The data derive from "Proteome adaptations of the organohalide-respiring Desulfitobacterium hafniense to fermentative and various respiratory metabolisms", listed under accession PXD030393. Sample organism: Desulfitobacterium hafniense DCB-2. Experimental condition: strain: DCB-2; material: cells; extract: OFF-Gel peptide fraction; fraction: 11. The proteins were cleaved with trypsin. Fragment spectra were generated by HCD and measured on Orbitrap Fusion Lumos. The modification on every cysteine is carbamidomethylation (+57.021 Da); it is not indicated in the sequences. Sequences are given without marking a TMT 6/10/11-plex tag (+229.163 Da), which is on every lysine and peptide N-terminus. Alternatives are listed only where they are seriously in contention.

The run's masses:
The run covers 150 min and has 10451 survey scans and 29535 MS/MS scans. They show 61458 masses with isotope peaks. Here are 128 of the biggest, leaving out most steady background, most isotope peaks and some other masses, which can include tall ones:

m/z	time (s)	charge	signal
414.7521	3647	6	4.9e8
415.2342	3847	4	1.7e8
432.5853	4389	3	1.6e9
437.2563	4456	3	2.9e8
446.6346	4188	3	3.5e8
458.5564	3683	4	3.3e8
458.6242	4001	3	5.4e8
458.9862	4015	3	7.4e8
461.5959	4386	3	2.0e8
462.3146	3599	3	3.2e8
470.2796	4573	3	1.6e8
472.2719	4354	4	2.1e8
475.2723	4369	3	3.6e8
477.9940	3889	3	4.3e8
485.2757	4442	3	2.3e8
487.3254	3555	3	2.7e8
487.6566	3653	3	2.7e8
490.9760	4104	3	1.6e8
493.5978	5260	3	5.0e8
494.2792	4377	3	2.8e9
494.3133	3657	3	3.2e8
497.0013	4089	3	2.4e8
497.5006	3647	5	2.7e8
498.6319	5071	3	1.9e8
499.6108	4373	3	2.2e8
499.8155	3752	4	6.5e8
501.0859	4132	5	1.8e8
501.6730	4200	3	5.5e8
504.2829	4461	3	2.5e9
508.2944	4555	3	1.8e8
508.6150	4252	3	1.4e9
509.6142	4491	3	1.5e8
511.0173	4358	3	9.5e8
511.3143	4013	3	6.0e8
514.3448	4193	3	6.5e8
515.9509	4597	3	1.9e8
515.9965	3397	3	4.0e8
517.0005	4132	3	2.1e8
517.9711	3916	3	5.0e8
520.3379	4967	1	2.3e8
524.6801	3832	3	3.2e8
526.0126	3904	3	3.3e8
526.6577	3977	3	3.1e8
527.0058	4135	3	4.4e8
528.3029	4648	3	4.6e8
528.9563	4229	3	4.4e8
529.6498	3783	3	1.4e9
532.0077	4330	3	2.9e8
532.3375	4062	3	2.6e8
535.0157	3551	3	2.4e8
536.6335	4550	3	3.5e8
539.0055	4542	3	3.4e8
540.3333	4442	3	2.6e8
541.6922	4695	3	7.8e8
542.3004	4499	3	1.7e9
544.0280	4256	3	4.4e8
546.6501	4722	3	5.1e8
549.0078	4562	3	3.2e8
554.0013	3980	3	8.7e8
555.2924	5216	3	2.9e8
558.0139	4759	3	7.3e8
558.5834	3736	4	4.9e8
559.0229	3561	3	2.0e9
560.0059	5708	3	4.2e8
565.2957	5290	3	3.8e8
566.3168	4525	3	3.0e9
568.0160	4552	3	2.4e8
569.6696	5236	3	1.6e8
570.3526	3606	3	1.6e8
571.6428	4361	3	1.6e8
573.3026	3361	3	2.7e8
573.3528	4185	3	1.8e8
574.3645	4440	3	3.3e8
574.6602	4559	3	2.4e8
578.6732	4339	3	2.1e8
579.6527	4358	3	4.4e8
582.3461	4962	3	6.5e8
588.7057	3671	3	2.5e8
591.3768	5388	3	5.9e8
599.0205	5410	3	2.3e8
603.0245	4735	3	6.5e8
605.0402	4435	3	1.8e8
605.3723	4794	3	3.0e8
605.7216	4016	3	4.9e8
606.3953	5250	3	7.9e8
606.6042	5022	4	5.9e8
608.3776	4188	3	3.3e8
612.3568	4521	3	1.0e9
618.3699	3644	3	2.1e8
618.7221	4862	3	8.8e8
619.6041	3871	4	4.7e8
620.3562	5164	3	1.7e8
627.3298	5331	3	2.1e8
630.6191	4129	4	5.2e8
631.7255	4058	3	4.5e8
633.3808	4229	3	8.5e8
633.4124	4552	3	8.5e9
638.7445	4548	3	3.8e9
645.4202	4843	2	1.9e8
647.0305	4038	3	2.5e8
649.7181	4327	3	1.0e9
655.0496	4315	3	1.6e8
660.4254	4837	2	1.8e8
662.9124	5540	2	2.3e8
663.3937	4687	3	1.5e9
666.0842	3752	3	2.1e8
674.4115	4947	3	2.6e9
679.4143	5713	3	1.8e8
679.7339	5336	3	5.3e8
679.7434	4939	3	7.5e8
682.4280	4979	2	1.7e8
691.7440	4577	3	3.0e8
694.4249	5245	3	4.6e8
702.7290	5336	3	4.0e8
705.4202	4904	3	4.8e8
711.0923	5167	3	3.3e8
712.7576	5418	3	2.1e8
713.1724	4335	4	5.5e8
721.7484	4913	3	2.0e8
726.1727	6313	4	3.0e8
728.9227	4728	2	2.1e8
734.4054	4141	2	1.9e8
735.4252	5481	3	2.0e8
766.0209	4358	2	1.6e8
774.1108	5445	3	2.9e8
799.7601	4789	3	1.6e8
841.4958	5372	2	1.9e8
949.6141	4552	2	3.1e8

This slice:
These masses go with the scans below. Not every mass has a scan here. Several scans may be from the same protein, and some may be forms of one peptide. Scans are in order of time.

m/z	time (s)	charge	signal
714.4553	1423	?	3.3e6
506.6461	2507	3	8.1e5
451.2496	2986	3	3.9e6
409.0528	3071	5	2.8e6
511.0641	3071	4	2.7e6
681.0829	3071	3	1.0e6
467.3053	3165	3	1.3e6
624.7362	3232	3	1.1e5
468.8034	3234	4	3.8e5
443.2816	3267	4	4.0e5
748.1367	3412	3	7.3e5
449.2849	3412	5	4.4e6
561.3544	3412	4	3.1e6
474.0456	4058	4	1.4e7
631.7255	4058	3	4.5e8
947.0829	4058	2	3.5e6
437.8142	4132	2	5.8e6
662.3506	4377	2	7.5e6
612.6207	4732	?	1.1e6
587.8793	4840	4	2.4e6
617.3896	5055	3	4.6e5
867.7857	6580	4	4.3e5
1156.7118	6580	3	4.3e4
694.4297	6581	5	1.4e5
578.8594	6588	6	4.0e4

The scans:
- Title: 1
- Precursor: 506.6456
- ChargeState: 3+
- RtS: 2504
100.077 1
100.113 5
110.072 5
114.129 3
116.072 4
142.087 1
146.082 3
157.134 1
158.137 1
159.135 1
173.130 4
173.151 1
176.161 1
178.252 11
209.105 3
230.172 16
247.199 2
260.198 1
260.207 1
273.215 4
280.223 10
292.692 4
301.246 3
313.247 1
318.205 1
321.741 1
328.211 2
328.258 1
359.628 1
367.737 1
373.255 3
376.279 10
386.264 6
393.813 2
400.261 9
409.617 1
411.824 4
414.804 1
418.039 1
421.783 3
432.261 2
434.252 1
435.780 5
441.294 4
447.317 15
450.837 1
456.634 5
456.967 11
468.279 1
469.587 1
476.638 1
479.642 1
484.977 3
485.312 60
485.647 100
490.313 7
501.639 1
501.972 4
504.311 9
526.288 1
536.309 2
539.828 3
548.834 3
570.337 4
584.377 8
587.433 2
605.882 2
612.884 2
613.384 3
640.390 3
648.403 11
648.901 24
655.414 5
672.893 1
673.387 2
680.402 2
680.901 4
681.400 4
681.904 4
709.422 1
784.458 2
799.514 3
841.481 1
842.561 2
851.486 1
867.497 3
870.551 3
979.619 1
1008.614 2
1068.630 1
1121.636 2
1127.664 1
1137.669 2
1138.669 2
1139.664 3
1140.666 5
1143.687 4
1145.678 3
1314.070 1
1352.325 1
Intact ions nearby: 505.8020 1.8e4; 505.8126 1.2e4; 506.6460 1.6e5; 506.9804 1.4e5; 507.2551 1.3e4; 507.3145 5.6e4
Peptide: KM[+15.9949]EAHAK
Probability: 90%
Ion assignments: 110.072 Imm-H, 230.172 whole tag, 292.692 y3²⁺, 328.211 y4²⁺, 367.737 b2²⁺, 376.279 y1, 432.261 b3²⁺, 447.317 y2, 485.312 precursor-CH4SO³⁺, 485.647 precursor-CH4SO³⁺ M+1, 536.309 b5²⁺, 584.377 y3, 587.433 b1, 655.414 y4, 784.458 y5, 799.514 b3-CH4SO, 867.497 y6-CH4SO, 870.551 b4-CH4SO

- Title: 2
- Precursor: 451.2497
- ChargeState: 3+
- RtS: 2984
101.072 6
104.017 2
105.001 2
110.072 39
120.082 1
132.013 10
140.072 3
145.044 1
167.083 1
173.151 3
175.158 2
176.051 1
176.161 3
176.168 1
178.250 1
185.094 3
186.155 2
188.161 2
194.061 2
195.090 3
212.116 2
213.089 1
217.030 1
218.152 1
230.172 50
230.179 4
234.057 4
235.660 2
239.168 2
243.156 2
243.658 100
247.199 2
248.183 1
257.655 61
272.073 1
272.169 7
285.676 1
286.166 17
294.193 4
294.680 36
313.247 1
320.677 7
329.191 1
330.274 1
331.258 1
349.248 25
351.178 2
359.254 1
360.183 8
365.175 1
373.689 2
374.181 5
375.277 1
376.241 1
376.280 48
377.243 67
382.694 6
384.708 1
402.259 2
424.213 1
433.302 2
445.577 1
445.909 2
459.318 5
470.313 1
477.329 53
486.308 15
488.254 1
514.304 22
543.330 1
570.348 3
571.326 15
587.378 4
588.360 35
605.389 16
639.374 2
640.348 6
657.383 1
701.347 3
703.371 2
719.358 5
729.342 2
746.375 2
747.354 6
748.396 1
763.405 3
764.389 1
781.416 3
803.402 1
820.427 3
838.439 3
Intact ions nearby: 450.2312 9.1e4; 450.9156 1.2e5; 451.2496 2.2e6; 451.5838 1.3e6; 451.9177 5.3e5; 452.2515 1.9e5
Peptide: no reliable match

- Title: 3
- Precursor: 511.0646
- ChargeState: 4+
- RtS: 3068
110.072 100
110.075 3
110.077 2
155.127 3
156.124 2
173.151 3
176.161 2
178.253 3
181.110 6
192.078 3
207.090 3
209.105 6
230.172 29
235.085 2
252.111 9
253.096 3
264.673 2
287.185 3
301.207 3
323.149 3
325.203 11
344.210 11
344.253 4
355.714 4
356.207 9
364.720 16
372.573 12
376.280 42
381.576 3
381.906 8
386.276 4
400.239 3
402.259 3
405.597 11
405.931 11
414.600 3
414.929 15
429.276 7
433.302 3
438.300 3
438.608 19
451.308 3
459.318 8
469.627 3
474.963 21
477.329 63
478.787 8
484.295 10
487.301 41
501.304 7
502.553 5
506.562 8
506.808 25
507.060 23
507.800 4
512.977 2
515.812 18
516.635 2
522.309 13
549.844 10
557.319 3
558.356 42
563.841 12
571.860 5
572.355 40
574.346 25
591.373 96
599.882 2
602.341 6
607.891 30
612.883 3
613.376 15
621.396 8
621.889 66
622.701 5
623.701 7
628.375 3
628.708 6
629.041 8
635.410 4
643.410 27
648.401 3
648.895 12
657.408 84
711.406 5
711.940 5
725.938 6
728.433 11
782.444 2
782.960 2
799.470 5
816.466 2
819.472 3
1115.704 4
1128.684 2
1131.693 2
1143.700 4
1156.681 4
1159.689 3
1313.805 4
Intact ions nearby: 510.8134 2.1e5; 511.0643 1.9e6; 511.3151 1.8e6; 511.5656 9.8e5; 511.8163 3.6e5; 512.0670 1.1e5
Peptide: RDKDGIVAHNTK
Probability: 99%
Ion assignments: 110.072 Imm-H, 181.110 internal-AH-CO, 209.105 internal-AH, 230.172 whole tag, 252.111 internal-HN, 287.185 y3-H2O²⁺, 323.149 internal-AHN, 325.203 b4³⁺, 344.210 b5³⁺, 355.714 y4-H2O²⁺, 356.207 y4-NH3²⁺, 364.720 y4²⁺, 376.280 y1, 381.906 b6³⁺, 386.276 b1, 400.239 y5²⁺, 414.929 b7³⁺, 438.608 b8³⁺, 459.318 y2-H2O, 477.329 y2, 478.787 b4-NH3²⁺, 484.295 b9³⁺, 487.301 b4²⁺, 501.304 b2, 506.562 precursor-H2O⁴⁺, 506.808 precursor-NH3⁴⁺, 507.060 precursor-NH3⁴⁺ M+1, 515.812 b5²⁺, 522.309 b10³⁺, 563.841 b6-NH3²⁺, 572.355 b6²⁺, 574.346 y3-NH3, 591.373 y3, 612.883 b7-H2O²⁺, 613.376 b7-NH3²⁺, 621.889 b7²⁺, 648.401 b8-H2O²⁺, 648.895 b8-NH3²⁺, 657.408 b8²⁺, 711.406 y4-NH3, 725.938 b9²⁺, 728.433 y4, 782.444 y5-NH3, 782.960 b10²⁺, 799.470 y5, 1115.704 a6, 1143.700 b6, 1313.805 b8

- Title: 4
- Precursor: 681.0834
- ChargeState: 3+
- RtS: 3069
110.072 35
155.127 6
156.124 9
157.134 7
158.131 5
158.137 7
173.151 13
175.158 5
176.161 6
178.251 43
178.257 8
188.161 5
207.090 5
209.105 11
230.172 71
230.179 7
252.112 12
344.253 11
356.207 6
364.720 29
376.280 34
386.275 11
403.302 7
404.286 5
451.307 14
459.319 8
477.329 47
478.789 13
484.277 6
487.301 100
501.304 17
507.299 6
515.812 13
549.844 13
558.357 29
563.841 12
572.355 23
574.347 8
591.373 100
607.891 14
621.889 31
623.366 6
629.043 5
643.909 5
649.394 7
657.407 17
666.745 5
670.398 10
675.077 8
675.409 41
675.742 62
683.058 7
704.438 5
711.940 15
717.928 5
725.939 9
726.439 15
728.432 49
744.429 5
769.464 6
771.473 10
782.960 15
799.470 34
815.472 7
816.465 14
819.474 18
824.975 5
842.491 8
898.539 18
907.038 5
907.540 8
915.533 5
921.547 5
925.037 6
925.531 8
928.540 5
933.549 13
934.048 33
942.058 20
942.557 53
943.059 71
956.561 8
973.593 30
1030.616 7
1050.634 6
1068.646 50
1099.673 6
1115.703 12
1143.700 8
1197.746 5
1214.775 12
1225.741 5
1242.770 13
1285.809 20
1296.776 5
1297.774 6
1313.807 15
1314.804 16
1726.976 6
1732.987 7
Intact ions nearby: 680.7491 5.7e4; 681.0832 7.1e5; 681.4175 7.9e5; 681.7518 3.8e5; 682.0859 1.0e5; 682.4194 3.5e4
Same neutral mass as scan 3, in a different charge state and at about the same time. Shared peaks include that scan's b9²⁺, b10²⁺, y1, y2, y3, y4, y4²⁺ and y5.
Peptide: RDKDGIVAHNTK
Probability: 99%
Ion assignments: 110.072 Imm-H, 209.105 internal-AH, 230.172 whole tag, 252.112 internal-HN, 356.207 y4-NH3²⁺, 364.720 y4²⁺, 376.280 y1, 386.275 b1, 459.319 y2-H2O, 477.329 y2, 478.789 b4-NH3²⁺, 484.277 b2-NH3, 487.301 b4²⁺, 501.304 b2, 507.299 b5-NH3²⁺, 515.812 b5²⁺, 563.841 b6-NH3²⁺, 572.355 b6²⁺, 574.347 y3-NH3, 591.373 y3, 621.889 b7²⁺, 657.407 b8²⁺, 675.077 precursor-H2O³⁺, 675.409 precursor-NH3³⁺, 675.742 precursor-NH3³⁺ M+1, 725.939 b9²⁺, 726.439 b9²⁺ M+1, 728.432 y4, 782.960 b10²⁺, 799.470 y5, 819.474 y11-H2O²⁺, 824.975 b11-NH3²⁺, 898.539 y6, 956.561 b4-NH3, 973.593 b4, 1030.616 b5, 1050.634 y8-H2O, 1068.646 y8, 1115.703 a6, 1143.700 b6, 1214.775 a7, 1225.741 b7-NH3, 1242.770 b7, 1285.809 a8, 1296.776 b8-NH3, 1297.774 b8-NH3 M+1, 1313.807 b8, 1314.804 b8 M+1

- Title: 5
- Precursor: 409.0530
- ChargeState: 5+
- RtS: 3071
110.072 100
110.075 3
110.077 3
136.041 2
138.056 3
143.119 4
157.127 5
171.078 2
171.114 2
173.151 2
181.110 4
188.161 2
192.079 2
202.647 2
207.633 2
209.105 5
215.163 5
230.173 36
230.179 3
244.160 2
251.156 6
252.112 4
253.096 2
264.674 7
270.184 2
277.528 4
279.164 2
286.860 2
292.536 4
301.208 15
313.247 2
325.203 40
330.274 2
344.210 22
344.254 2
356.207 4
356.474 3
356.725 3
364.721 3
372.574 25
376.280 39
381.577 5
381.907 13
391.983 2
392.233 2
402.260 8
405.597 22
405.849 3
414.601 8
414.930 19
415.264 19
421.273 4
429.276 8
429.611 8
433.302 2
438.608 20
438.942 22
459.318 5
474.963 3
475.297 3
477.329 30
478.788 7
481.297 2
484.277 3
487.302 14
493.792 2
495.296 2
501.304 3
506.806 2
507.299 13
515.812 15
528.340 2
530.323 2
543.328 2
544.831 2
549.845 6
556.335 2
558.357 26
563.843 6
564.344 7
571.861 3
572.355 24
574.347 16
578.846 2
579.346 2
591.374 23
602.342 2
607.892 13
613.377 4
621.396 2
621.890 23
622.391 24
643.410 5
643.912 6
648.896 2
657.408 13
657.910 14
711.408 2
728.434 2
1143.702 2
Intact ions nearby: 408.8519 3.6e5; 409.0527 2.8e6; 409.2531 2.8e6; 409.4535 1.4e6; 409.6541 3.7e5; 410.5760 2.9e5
The same neutral mass as scan 4, in a different charge state and at about the same time. Shared peaks include scan 4's b6²⁺, b7²⁺, b8²⁺, y1, y2, y3, y4 and y4²⁺.
Peptide: RDKDGIVAHNTK
Probability: 99%
Ion assignments: 110.072 Imm-H, 143.119 internal-GI-CO, 171.114 internal-GI, 181.110 internal-AH-CO, 209.105 internal-AH, 230.173 whole tag, 251.156 b2²⁺, 252.112 internal-HN, 270.184 internal-GIV, 286.860 b3³⁺, 325.203 b4³⁺, 344.210 b5³⁺, 356.207 y4-NH3²⁺, 364.721 y4²⁺, 376.280 y1, 381.907 b6³⁺, 414.930 b7³⁺, 415.264 b7³⁺ M+1, 421.273 b3-NH3²⁺, 438.608 b8³⁺, 438.942 b8³⁺ M+1, 459.318 y2-H2O, 477.329 y2, 478.788 b4-NH3²⁺, 484.277 b2-NH3, 487.302 b4²⁺, 501.304 b2, 506.806 b5-H2O²⁺, 507.299 b5-NH3²⁺, 515.812 b5²⁺, 530.323 internal-KDG, 563.843 b6-NH3²⁺, 564.344 b6-NH3²⁺ M+1, 572.355 b6²⁺, 574.347 y3-NH3, 591.374 y3, 613.377 b7-NH3²⁺, 621.890 b7²⁺, 622.391 b7²⁺ M+1, 643.410 internal-KDGI, 648.896 b8-NH3²⁺, 657.408 b8²⁺, 657.910 b8²⁺ M+1, 711.408 y4-NH3, 728.434 y4, 1143.702 b6

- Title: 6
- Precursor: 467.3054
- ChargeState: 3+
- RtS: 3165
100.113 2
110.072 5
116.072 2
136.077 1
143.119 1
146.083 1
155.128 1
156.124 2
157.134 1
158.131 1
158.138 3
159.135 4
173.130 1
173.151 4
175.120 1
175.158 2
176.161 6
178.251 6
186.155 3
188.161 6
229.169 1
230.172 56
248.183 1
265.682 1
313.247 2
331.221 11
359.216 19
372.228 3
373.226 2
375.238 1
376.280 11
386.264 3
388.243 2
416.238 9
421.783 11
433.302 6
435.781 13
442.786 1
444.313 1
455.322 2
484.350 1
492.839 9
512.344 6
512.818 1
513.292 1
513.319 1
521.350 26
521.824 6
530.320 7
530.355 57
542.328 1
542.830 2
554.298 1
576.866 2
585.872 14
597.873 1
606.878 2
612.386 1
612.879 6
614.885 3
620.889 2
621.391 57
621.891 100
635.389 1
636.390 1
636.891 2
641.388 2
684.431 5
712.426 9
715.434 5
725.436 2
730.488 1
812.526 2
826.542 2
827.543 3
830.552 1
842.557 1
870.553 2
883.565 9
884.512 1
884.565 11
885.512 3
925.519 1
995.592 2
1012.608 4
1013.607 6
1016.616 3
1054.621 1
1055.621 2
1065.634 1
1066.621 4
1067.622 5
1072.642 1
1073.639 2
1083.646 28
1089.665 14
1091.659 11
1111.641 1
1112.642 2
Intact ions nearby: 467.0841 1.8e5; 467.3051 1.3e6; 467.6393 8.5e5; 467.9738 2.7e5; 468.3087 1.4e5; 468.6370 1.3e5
Peptide: EGPKPGK
Probability: 99%
Ion assignments: 230.172 whole tag, 265.682 y3²⁺, 331.221 a1, 359.216 b1, 376.280 y1, 388.243 a2, 416.238 b2, 433.302 y2, 435.781 b4²⁺, 444.313 y4²⁺, 492.839 y5²⁺, 512.344 y3-H2O, 512.818 b6²⁺, 513.292 b3, 513.319 b6²⁺ M+1, 521.350 y6²⁺, 530.355 y3, 842.557 a4, 870.553 b4

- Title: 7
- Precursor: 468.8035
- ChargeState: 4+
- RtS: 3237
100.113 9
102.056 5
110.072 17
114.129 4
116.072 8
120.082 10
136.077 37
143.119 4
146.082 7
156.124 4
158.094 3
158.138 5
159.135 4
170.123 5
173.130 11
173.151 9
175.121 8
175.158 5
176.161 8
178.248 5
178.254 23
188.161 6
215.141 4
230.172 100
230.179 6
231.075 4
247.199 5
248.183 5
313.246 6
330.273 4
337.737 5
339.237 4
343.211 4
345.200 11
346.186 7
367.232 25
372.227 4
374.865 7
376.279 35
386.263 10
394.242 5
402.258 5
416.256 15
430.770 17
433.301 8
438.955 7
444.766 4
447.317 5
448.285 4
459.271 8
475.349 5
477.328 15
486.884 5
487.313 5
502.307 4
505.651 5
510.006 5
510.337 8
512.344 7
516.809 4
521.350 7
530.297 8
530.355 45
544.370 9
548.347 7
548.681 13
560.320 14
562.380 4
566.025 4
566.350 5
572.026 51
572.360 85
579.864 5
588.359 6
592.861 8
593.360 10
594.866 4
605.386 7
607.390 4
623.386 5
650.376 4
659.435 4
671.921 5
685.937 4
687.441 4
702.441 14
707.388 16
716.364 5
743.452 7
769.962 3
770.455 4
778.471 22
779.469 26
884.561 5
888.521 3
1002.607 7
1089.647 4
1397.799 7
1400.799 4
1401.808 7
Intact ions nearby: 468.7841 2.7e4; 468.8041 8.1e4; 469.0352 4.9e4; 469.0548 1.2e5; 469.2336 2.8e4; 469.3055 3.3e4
Compared with scan 6, the neutral mass is about 472.29 Da heavier. The peaks in common include scan 6's y1, y2, y3 and y6²⁺. Shifted by that mass, divided by the ion's charge: scan 6's b2 to 888.521 (b4 here), b4²⁺ to 671.921 (b6²⁺ here).
Peptide: DKEGPKPGK
Probability: 95%
Ion assignments: 102.056 Imm-E, 230.172 whole tag, 345.200 b1, 376.279 y1, 416.256 b3²⁺, 433.301 y2, 444.766 b4²⁺, 448.285 b6³⁺, 510.006 y8³⁺, 510.337 y8³⁺ M+1, 512.344 y3-H2O, 521.350 y6²⁺, 530.355 y3, 671.921 b6²⁺, 888.521 b4

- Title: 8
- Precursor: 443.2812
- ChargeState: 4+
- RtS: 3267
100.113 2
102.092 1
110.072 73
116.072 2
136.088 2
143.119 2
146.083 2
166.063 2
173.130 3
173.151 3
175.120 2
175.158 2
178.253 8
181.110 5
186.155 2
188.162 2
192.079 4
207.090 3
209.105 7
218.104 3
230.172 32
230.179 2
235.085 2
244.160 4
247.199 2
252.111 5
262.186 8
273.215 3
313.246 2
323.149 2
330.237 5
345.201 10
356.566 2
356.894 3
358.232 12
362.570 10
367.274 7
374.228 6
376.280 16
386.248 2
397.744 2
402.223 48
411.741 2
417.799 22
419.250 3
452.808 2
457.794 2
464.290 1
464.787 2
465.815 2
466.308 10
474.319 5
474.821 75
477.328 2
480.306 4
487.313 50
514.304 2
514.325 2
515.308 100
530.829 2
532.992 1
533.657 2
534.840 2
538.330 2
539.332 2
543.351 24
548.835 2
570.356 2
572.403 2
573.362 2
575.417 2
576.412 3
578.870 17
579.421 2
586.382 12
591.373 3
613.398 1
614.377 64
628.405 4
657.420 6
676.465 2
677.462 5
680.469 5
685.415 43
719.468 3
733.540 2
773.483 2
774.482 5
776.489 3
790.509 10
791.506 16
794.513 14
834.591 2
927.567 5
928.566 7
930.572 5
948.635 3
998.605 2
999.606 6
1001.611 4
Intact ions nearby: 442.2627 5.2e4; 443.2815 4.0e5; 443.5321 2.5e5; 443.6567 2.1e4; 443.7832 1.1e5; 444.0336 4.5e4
Peptide: DGIVAHNTKK
Probability: 99%
Ion assignments: 110.072 Imm-H, 181.110 internal-AH-CO, 209.105 internal-AH, 230.172 whole tag, 252.111 internal-HN, 323.149 internal-AHN, 345.201 b1, 362.570 y5³⁺, 367.274 y2²⁺, 374.228 a2, 376.280 y1, 386.248 y6³⁺, 402.223 b2, 411.741 b6²⁺, 417.799 y3²⁺, 465.815 y4-H2O²⁺, 466.308 y4-NH3²⁺, 474.821 y4²⁺, 487.313 a3, 515.308 b3, 534.840 y5-NH3²⁺, 543.351 y5²⁺, 570.356 y6-NH3²⁺, 573.362 internal-NTK, 578.870 y6²⁺, 586.382 a4, 614.377 b4, 628.405 y7²⁺, 657.420 a5, 685.415 b5, 733.540 y2, 834.591 y3, 948.635 y4

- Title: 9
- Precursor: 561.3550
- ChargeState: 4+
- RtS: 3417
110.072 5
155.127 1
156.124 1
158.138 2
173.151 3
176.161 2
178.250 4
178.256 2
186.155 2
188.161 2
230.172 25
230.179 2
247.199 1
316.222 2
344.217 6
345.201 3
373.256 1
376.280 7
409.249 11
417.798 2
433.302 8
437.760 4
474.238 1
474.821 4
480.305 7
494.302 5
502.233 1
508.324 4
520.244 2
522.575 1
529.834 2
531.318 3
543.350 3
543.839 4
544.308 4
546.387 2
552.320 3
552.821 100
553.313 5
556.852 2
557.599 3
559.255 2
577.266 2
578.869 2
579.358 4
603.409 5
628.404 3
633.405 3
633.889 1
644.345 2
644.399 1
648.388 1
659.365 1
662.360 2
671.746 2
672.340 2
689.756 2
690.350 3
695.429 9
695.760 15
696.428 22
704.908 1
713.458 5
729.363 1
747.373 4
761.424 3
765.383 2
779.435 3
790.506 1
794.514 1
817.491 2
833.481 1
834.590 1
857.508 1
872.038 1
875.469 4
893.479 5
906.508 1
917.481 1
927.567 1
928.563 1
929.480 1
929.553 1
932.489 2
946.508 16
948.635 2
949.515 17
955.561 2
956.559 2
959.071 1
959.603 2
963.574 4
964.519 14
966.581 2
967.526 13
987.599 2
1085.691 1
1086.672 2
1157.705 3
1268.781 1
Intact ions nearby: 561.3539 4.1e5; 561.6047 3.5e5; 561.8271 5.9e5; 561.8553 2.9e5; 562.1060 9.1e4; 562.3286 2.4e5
Compared with scan 8, the neutral mass is about 472.30 Da heavier. Recurring here: that scan's y1, y3, y3²⁺, y4, y4²⁺, y5²⁺, y6²⁺ and y7²⁺. Moved by the same mass: scan 8's b3 to 987.599 (b5 here), b4 to 1086.672 (b6 here), b5 to 1157.705 (b7 here).
Peptide: DKDGIVAHNTKK
Probability: 99%
Ion assignments: 110.072 Imm-H, 230.172 whole tag, 345.201 b1, 376.280 y1, 409.249 b3²⁺, 417.798 y3²⁺, 437.760 b4²⁺, 474.821 y4²⁺, 494.302 b5²⁺, 543.350 y5²⁺, 543.839 b6²⁺, 556.852 precursor-H2O⁴⁺, 578.869 y6²⁺, 579.358 b7²⁺, 628.404 y7²⁺, 633.405 y11³⁺, 704.908 b9²⁺, 713.458 y9²⁺, 817.491 b3, 834.590 y3, 948.635 y4, 959.603 a5, 987.599 b5, 1085.691 y5, 1086.672 b6, 1157.705 b7

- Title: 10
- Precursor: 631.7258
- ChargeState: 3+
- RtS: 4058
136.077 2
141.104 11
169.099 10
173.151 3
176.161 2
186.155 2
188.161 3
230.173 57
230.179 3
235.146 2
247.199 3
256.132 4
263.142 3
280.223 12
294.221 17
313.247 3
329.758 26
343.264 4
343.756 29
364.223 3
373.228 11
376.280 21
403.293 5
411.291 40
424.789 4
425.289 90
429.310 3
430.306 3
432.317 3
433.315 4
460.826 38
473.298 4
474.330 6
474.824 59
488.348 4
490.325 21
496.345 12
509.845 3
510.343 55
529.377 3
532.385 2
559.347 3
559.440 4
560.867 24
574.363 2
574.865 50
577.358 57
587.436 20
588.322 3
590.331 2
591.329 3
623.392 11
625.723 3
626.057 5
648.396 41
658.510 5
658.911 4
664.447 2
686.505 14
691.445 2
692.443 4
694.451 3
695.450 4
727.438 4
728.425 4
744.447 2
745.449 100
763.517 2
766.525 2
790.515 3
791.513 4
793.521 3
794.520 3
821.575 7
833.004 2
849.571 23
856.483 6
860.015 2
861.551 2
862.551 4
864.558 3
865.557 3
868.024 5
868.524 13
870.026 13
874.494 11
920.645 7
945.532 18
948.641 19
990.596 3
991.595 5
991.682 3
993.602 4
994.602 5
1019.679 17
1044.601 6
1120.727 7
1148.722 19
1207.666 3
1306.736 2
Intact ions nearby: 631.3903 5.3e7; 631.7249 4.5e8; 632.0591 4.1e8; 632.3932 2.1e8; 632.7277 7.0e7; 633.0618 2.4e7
Peptide: KVYVAEPASNK
Probability: 99%
Ion assignments: 136.077 Imm-Y, 141.104 internal-PA-CO, 169.099 internal-PA, 230.173 whole tag, 235.146 internal-VY-CO, 256.132 internal-PAS, 263.142 internal-VY, 294.221 b1²⁺, 343.756 b2²⁺, 364.223 y5-H2O²⁺, 373.228 y5²⁺, 376.280 y1, 425.289 b3²⁺, 473.298 y2-NH3, 474.824 b4²⁺, 490.325 y2, 510.343 b5²⁺, 559.347 y3-H2O, 559.440 a1, 574.865 b6²⁺, 577.358 y3, 587.436 b1, 623.392 b7²⁺, 625.723 precursor-H2O³⁺, 626.057 precursor-NH3³⁺, 648.396 y4, 658.510 a2, 658.911 b8²⁺, 686.505 b2, 727.438 y5-H2O, 728.425 y5-NH3, 745.449 y5, 821.575 a3, 849.571 b3, 856.483 y6-H2O, 874.494 y6, 920.645 a4, 945.532 y7, 948.641 b4, 991.682 a5, 1019.679 b5, 1044.601 y8, 1120.727 a6, 1148.722 b6, 1207.666 y9, 1306.736 y10

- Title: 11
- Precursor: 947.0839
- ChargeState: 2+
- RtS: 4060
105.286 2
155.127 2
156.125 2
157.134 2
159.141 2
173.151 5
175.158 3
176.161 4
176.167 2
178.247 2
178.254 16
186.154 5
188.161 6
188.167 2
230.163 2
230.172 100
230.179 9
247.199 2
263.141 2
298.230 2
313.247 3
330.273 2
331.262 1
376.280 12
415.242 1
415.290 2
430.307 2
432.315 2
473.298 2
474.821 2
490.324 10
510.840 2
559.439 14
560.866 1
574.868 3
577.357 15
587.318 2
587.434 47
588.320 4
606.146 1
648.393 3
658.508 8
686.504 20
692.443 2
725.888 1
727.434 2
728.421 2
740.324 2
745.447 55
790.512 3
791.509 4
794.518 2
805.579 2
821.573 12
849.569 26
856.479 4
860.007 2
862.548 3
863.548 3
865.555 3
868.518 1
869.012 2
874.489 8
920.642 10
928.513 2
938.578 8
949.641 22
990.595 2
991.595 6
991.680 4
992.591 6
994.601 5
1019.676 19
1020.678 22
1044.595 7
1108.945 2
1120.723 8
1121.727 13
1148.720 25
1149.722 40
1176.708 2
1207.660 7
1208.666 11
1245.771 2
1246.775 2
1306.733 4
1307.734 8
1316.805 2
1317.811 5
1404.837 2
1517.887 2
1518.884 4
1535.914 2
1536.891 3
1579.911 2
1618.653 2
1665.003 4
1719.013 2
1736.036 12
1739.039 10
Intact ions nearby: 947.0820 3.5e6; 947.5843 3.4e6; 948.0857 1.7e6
The same neutral mass as scan 10, in a different charge state and at about the same time. Shared peaks include that scan's y2, y3, y4, y5, y6, y8, y9 and y10.
Peptide: KVYVAEPASNK
Probability: 99%
Ion assignments: 230.172 whole tag, 263.141 internal-VY, 376.280 y1, 473.298 y2-NH3, 490.324 y2, 559.439 a1, 574.868 b6²⁺, 577.357 y3, 587.434 b1, 648.393 y4, 658.508 a2, 686.504 b2, 727.434 y5-H2O, 728.421 y5-NH3, 745.447 y5, 821.573 a3, 849.569 b3, 856.479 y6-H2O, 874.489 y6, 938.578 precursor-NH3²⁺, 991.680 a5, 1019.676 b5, 1020.678 b5 M+1, 1044.595 y8, 1120.723 a6, 1148.720 b6, 1207.660 y9, 1245.771 b7, 1246.775 b7 M+1, 1306.733 y10, 1316.805 b8, 1517.887 b10

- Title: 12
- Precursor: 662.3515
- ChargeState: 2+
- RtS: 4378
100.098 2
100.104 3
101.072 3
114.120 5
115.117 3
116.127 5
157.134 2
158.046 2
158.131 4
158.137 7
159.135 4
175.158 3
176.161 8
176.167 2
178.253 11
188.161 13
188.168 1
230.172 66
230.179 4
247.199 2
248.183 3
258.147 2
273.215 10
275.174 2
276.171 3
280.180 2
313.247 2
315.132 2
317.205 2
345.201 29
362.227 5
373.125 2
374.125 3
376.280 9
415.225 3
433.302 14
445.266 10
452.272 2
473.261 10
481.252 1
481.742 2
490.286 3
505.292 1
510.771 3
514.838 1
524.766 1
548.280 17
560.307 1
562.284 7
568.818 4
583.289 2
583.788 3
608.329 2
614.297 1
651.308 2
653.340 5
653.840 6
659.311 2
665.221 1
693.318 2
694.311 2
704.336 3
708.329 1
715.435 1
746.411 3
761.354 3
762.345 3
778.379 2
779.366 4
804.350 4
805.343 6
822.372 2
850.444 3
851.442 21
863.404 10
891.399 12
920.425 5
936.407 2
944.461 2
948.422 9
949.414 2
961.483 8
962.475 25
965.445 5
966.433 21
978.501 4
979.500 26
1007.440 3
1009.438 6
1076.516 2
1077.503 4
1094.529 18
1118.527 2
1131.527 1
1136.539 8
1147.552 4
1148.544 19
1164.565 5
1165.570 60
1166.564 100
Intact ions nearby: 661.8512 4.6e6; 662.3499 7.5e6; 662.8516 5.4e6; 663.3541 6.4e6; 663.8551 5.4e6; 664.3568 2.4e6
Peptide: unknown

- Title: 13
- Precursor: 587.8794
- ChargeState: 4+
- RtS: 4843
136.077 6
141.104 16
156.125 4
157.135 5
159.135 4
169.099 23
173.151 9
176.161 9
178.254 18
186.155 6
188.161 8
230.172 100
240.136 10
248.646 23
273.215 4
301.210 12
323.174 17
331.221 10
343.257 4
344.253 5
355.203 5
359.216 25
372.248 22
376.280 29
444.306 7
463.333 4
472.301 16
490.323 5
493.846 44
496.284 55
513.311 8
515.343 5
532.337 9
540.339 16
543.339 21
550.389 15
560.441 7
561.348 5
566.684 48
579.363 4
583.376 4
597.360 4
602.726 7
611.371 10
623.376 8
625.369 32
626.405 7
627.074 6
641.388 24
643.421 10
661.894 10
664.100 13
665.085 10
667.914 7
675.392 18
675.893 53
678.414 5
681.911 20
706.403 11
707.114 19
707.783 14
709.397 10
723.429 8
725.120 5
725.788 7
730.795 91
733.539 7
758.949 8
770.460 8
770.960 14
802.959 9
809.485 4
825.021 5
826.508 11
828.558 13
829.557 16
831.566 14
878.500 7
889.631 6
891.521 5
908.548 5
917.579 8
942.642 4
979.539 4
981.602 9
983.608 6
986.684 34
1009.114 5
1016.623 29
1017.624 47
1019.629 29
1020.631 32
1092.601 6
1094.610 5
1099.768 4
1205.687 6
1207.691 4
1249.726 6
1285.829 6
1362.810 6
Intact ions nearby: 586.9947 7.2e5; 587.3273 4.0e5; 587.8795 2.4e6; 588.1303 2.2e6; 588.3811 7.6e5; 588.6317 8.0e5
Peptide: ELAYKGELPGVKK
Probability: 99%
Ion assignments: 136.077 Imm-Y, 230.172 whole tag, 331.221 a1, 359.216 b1, 376.280 y1, 444.306 a2, 472.301 b2, 493.846 y5²⁺, 515.343 a3, 532.337 b5²⁺, 543.339 b3, 550.389 y6²⁺, 583.376 precursor-H2O⁴⁺, 602.726 y10³⁺, 625.369 b7²⁺, 626.405 y11³⁺, 643.421 y8²⁺, 664.100 y12³⁺, 681.911 b8²⁺, 706.403 b4, 733.539 y2, 758.949 b10²⁺, 889.631 y4, 986.684 y5, 1099.768 y6, 1249.726 b7, 1285.829 y8, 1362.810 b8

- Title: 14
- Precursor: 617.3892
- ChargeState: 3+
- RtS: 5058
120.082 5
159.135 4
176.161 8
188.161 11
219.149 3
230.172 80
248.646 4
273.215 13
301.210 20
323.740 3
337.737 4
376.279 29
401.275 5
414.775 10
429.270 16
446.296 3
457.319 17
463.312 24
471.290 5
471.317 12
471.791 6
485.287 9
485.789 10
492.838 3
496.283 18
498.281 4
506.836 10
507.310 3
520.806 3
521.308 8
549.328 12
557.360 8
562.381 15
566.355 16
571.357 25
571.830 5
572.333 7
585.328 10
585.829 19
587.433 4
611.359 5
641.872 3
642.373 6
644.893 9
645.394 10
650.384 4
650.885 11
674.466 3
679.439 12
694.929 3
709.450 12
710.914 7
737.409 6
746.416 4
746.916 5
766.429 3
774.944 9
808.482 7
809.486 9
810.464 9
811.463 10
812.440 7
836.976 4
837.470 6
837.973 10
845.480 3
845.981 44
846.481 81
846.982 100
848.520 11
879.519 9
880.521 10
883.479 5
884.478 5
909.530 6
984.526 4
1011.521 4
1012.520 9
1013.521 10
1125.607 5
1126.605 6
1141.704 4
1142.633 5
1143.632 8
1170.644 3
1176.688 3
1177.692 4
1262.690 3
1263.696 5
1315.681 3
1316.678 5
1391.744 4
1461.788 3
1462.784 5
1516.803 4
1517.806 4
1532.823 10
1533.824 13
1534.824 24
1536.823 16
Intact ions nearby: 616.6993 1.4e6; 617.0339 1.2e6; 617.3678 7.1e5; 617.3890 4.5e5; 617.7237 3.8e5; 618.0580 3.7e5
Peptide: KSPGLAEFVSK
Probability: 99%
Ion assignments: 120.082 Imm-F, 230.172 whole tag, 337.737 b2²⁺, 376.279 y1, 414.775 b4²⁺, 463.312 y2, 471.317 b5²⁺, 506.836 b6²⁺, 562.381 y3, 571.357 b7²⁺, 587.433 b1, 644.893 b8²⁺, 645.394 b8²⁺ M+1, 674.466 b2, 709.450 y4, 909.530 y6, 1141.704 b7, 1176.688 y9, 1177.692 y9 M+1

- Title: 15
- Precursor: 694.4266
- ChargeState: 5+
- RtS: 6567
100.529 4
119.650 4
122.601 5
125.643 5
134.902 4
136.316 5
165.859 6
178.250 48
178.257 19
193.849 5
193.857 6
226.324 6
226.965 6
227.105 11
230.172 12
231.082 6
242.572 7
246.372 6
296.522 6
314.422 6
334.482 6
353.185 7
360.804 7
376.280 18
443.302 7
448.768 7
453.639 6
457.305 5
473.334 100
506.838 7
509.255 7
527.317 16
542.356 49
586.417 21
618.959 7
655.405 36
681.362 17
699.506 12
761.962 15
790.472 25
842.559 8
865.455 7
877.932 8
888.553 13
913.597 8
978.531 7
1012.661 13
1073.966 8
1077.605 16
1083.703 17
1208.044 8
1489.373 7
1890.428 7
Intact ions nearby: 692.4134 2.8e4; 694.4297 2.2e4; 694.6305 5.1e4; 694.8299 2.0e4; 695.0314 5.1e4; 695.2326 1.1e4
Peptide: KTPGAVAPEVNGLPPASITNPSLVIIPK
Probability: 90%
Ion assignments: 227.105 internal-PE, 230.172 whole tag, 353.185 internal-PPAS, 376.280 y1, 457.305 b5²⁺, 473.334 y2, 506.838 b6²⁺, 542.356 b7²⁺, 586.417 y3, 655.405 b9²⁺, 699.506 y4, 761.962 b11²⁺, 790.472 b12²⁺, 842.559 b4, 888.553 y15²⁺, 913.597 b5, 1012.661 b6, 1083.703 b7

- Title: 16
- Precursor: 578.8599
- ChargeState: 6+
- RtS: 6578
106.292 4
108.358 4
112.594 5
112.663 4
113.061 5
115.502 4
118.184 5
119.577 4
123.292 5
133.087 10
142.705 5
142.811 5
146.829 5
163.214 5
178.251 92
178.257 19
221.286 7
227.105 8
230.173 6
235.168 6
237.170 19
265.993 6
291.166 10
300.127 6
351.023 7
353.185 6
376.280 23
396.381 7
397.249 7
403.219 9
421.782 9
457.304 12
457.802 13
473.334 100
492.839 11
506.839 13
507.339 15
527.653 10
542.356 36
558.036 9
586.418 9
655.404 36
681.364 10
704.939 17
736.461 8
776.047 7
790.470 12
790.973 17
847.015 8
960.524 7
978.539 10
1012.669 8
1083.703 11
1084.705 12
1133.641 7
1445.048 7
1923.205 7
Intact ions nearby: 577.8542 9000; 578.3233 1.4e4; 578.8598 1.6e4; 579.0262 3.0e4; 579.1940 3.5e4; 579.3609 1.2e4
Same neutral mass as scan 15, in a different charge state and at about the same time. Shared peaks include that scan's b6²⁺, b7, b7²⁺, b9²⁺, b12²⁺, y1, y2 and y3.
Peptide: KTPGAVAPEVNGLPPASITNPSLVIIPK
Probability: 90%
Ion assignments: 227.105 internal-PE, 230.173 whole tag, 237.170 y2²⁺, 353.185 internal-PPAS, 376.280 y1, 397.249 internal-PSLV, 421.782 b4²⁺, 457.304 b5²⁺, 457.802 b5²⁺ M+1, 473.334 y2, 506.839 b6²⁺, 507.339 b6²⁺ M+1, 542.356 b7²⁺, 586.418 y3, 655.404 b9²⁺, 704.939 b10²⁺, 790.470 b12²⁺, 790.973 b12²⁺ M+1, 847.015 b13²⁺, 1012.669 b6, 1083.703 b7, 1084.705 b7 M+1

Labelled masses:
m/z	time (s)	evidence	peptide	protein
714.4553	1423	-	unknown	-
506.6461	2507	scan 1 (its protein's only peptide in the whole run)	KM[+15.9949]EAHAK	Molecular chaperone Hsp90 (B8FTE7) (rests on one peptide)
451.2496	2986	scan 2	unknown	-
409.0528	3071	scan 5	RDKDGIVAHNTK	4Fe-4S ferredoxin iron-sulfur binding domain protein (B8G2M8)
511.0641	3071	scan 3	RDKDGIVAHNTK	4Fe-4S ferredoxin iron-sulfur binding domain protein (B8G2M8)
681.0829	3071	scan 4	RDKDGIVAHNTK	4Fe-4S ferredoxin iron-sulfur binding domain protein (B8G2M8)
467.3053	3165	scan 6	EGPKPGK	xerC
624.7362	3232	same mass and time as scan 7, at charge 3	DKEGPKPGK	xerC
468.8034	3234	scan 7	DKEGPKPGK	xerC
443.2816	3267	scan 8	DGIVAHNTKK	4Fe-4S ferredoxin iron-sulfur binding domain protein (B8G2M8)
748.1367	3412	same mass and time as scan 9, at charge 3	DKDGIVAHNTKK	4Fe-4S ferredoxin iron-sulfur binding domain protein (B8G2M8)
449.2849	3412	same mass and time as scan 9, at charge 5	DKDGIVAHNTKK	4Fe-4S ferredoxin iron-sulfur binding domain protein (B8G2M8)
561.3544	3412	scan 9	DKDGIVAHNTKK	4Fe-4S ferredoxin iron-sulfur binding domain protein (B8G2M8)
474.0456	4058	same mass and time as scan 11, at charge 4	KVYVAEPASNK	4Fe-4S ferredoxin iron-sulfur binding domain protein (B8G2M8)
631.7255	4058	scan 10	KVYVAEPASNK	4Fe-4S ferredoxin iron-sulfur binding domain protein (B8G2M8)
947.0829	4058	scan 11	KVYVAEPASNK	4Fe-4S ferredoxin iron-sulfur binding domain protein (B8G2M8)
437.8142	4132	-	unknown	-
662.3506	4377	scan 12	unknown	-
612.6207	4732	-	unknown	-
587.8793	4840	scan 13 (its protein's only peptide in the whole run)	ELAYKGELPGVKK	rpsZ (rests on one peptide)
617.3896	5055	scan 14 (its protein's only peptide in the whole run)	KSPGLAEFVSK	Transcriptional regulator, MerR family (B8FXC9) (rests on one peptide)
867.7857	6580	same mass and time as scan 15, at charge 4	KTPGAVAPEVNGLPPASITNPSLVIIPK	4Fe-4S ferredoxin iron-sulfur binding domain protein (B8G2M8)
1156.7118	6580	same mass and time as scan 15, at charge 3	KTPGAVAPEVNGLPPASITNPSLVIIPK	4Fe-4S ferredoxin iron-sulfur binding domain protein (B8G2M8)
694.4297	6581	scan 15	KTPGAVAPEVNGLPPASITNPSLVIIPK	4Fe-4S ferredoxin iron-sulfur binding domain protein (B8G2M8)
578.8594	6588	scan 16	KTPGAVAPEVNGLPPASITNPSLVIIPK	4Fe-4S ferredoxin iron-sulfur binding domain protein (B8G2M8)

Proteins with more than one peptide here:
- Scans 3, 4, 5, 8, 9, 10, 11, 15 and 16: 5 peptides of 4Fe-4S ferredoxin iron-sulfur binding domain protein (Dhaf_3360, B8G2M8). These scans cover residues 84-94, 121-133 and 196-223 of its 224 residues.
- Scans 6 and 7: 2 peptides of Tyrosine recombinase XerC (xerC, B8FPN6). These scans cover residues 130-138 of its 322 residues.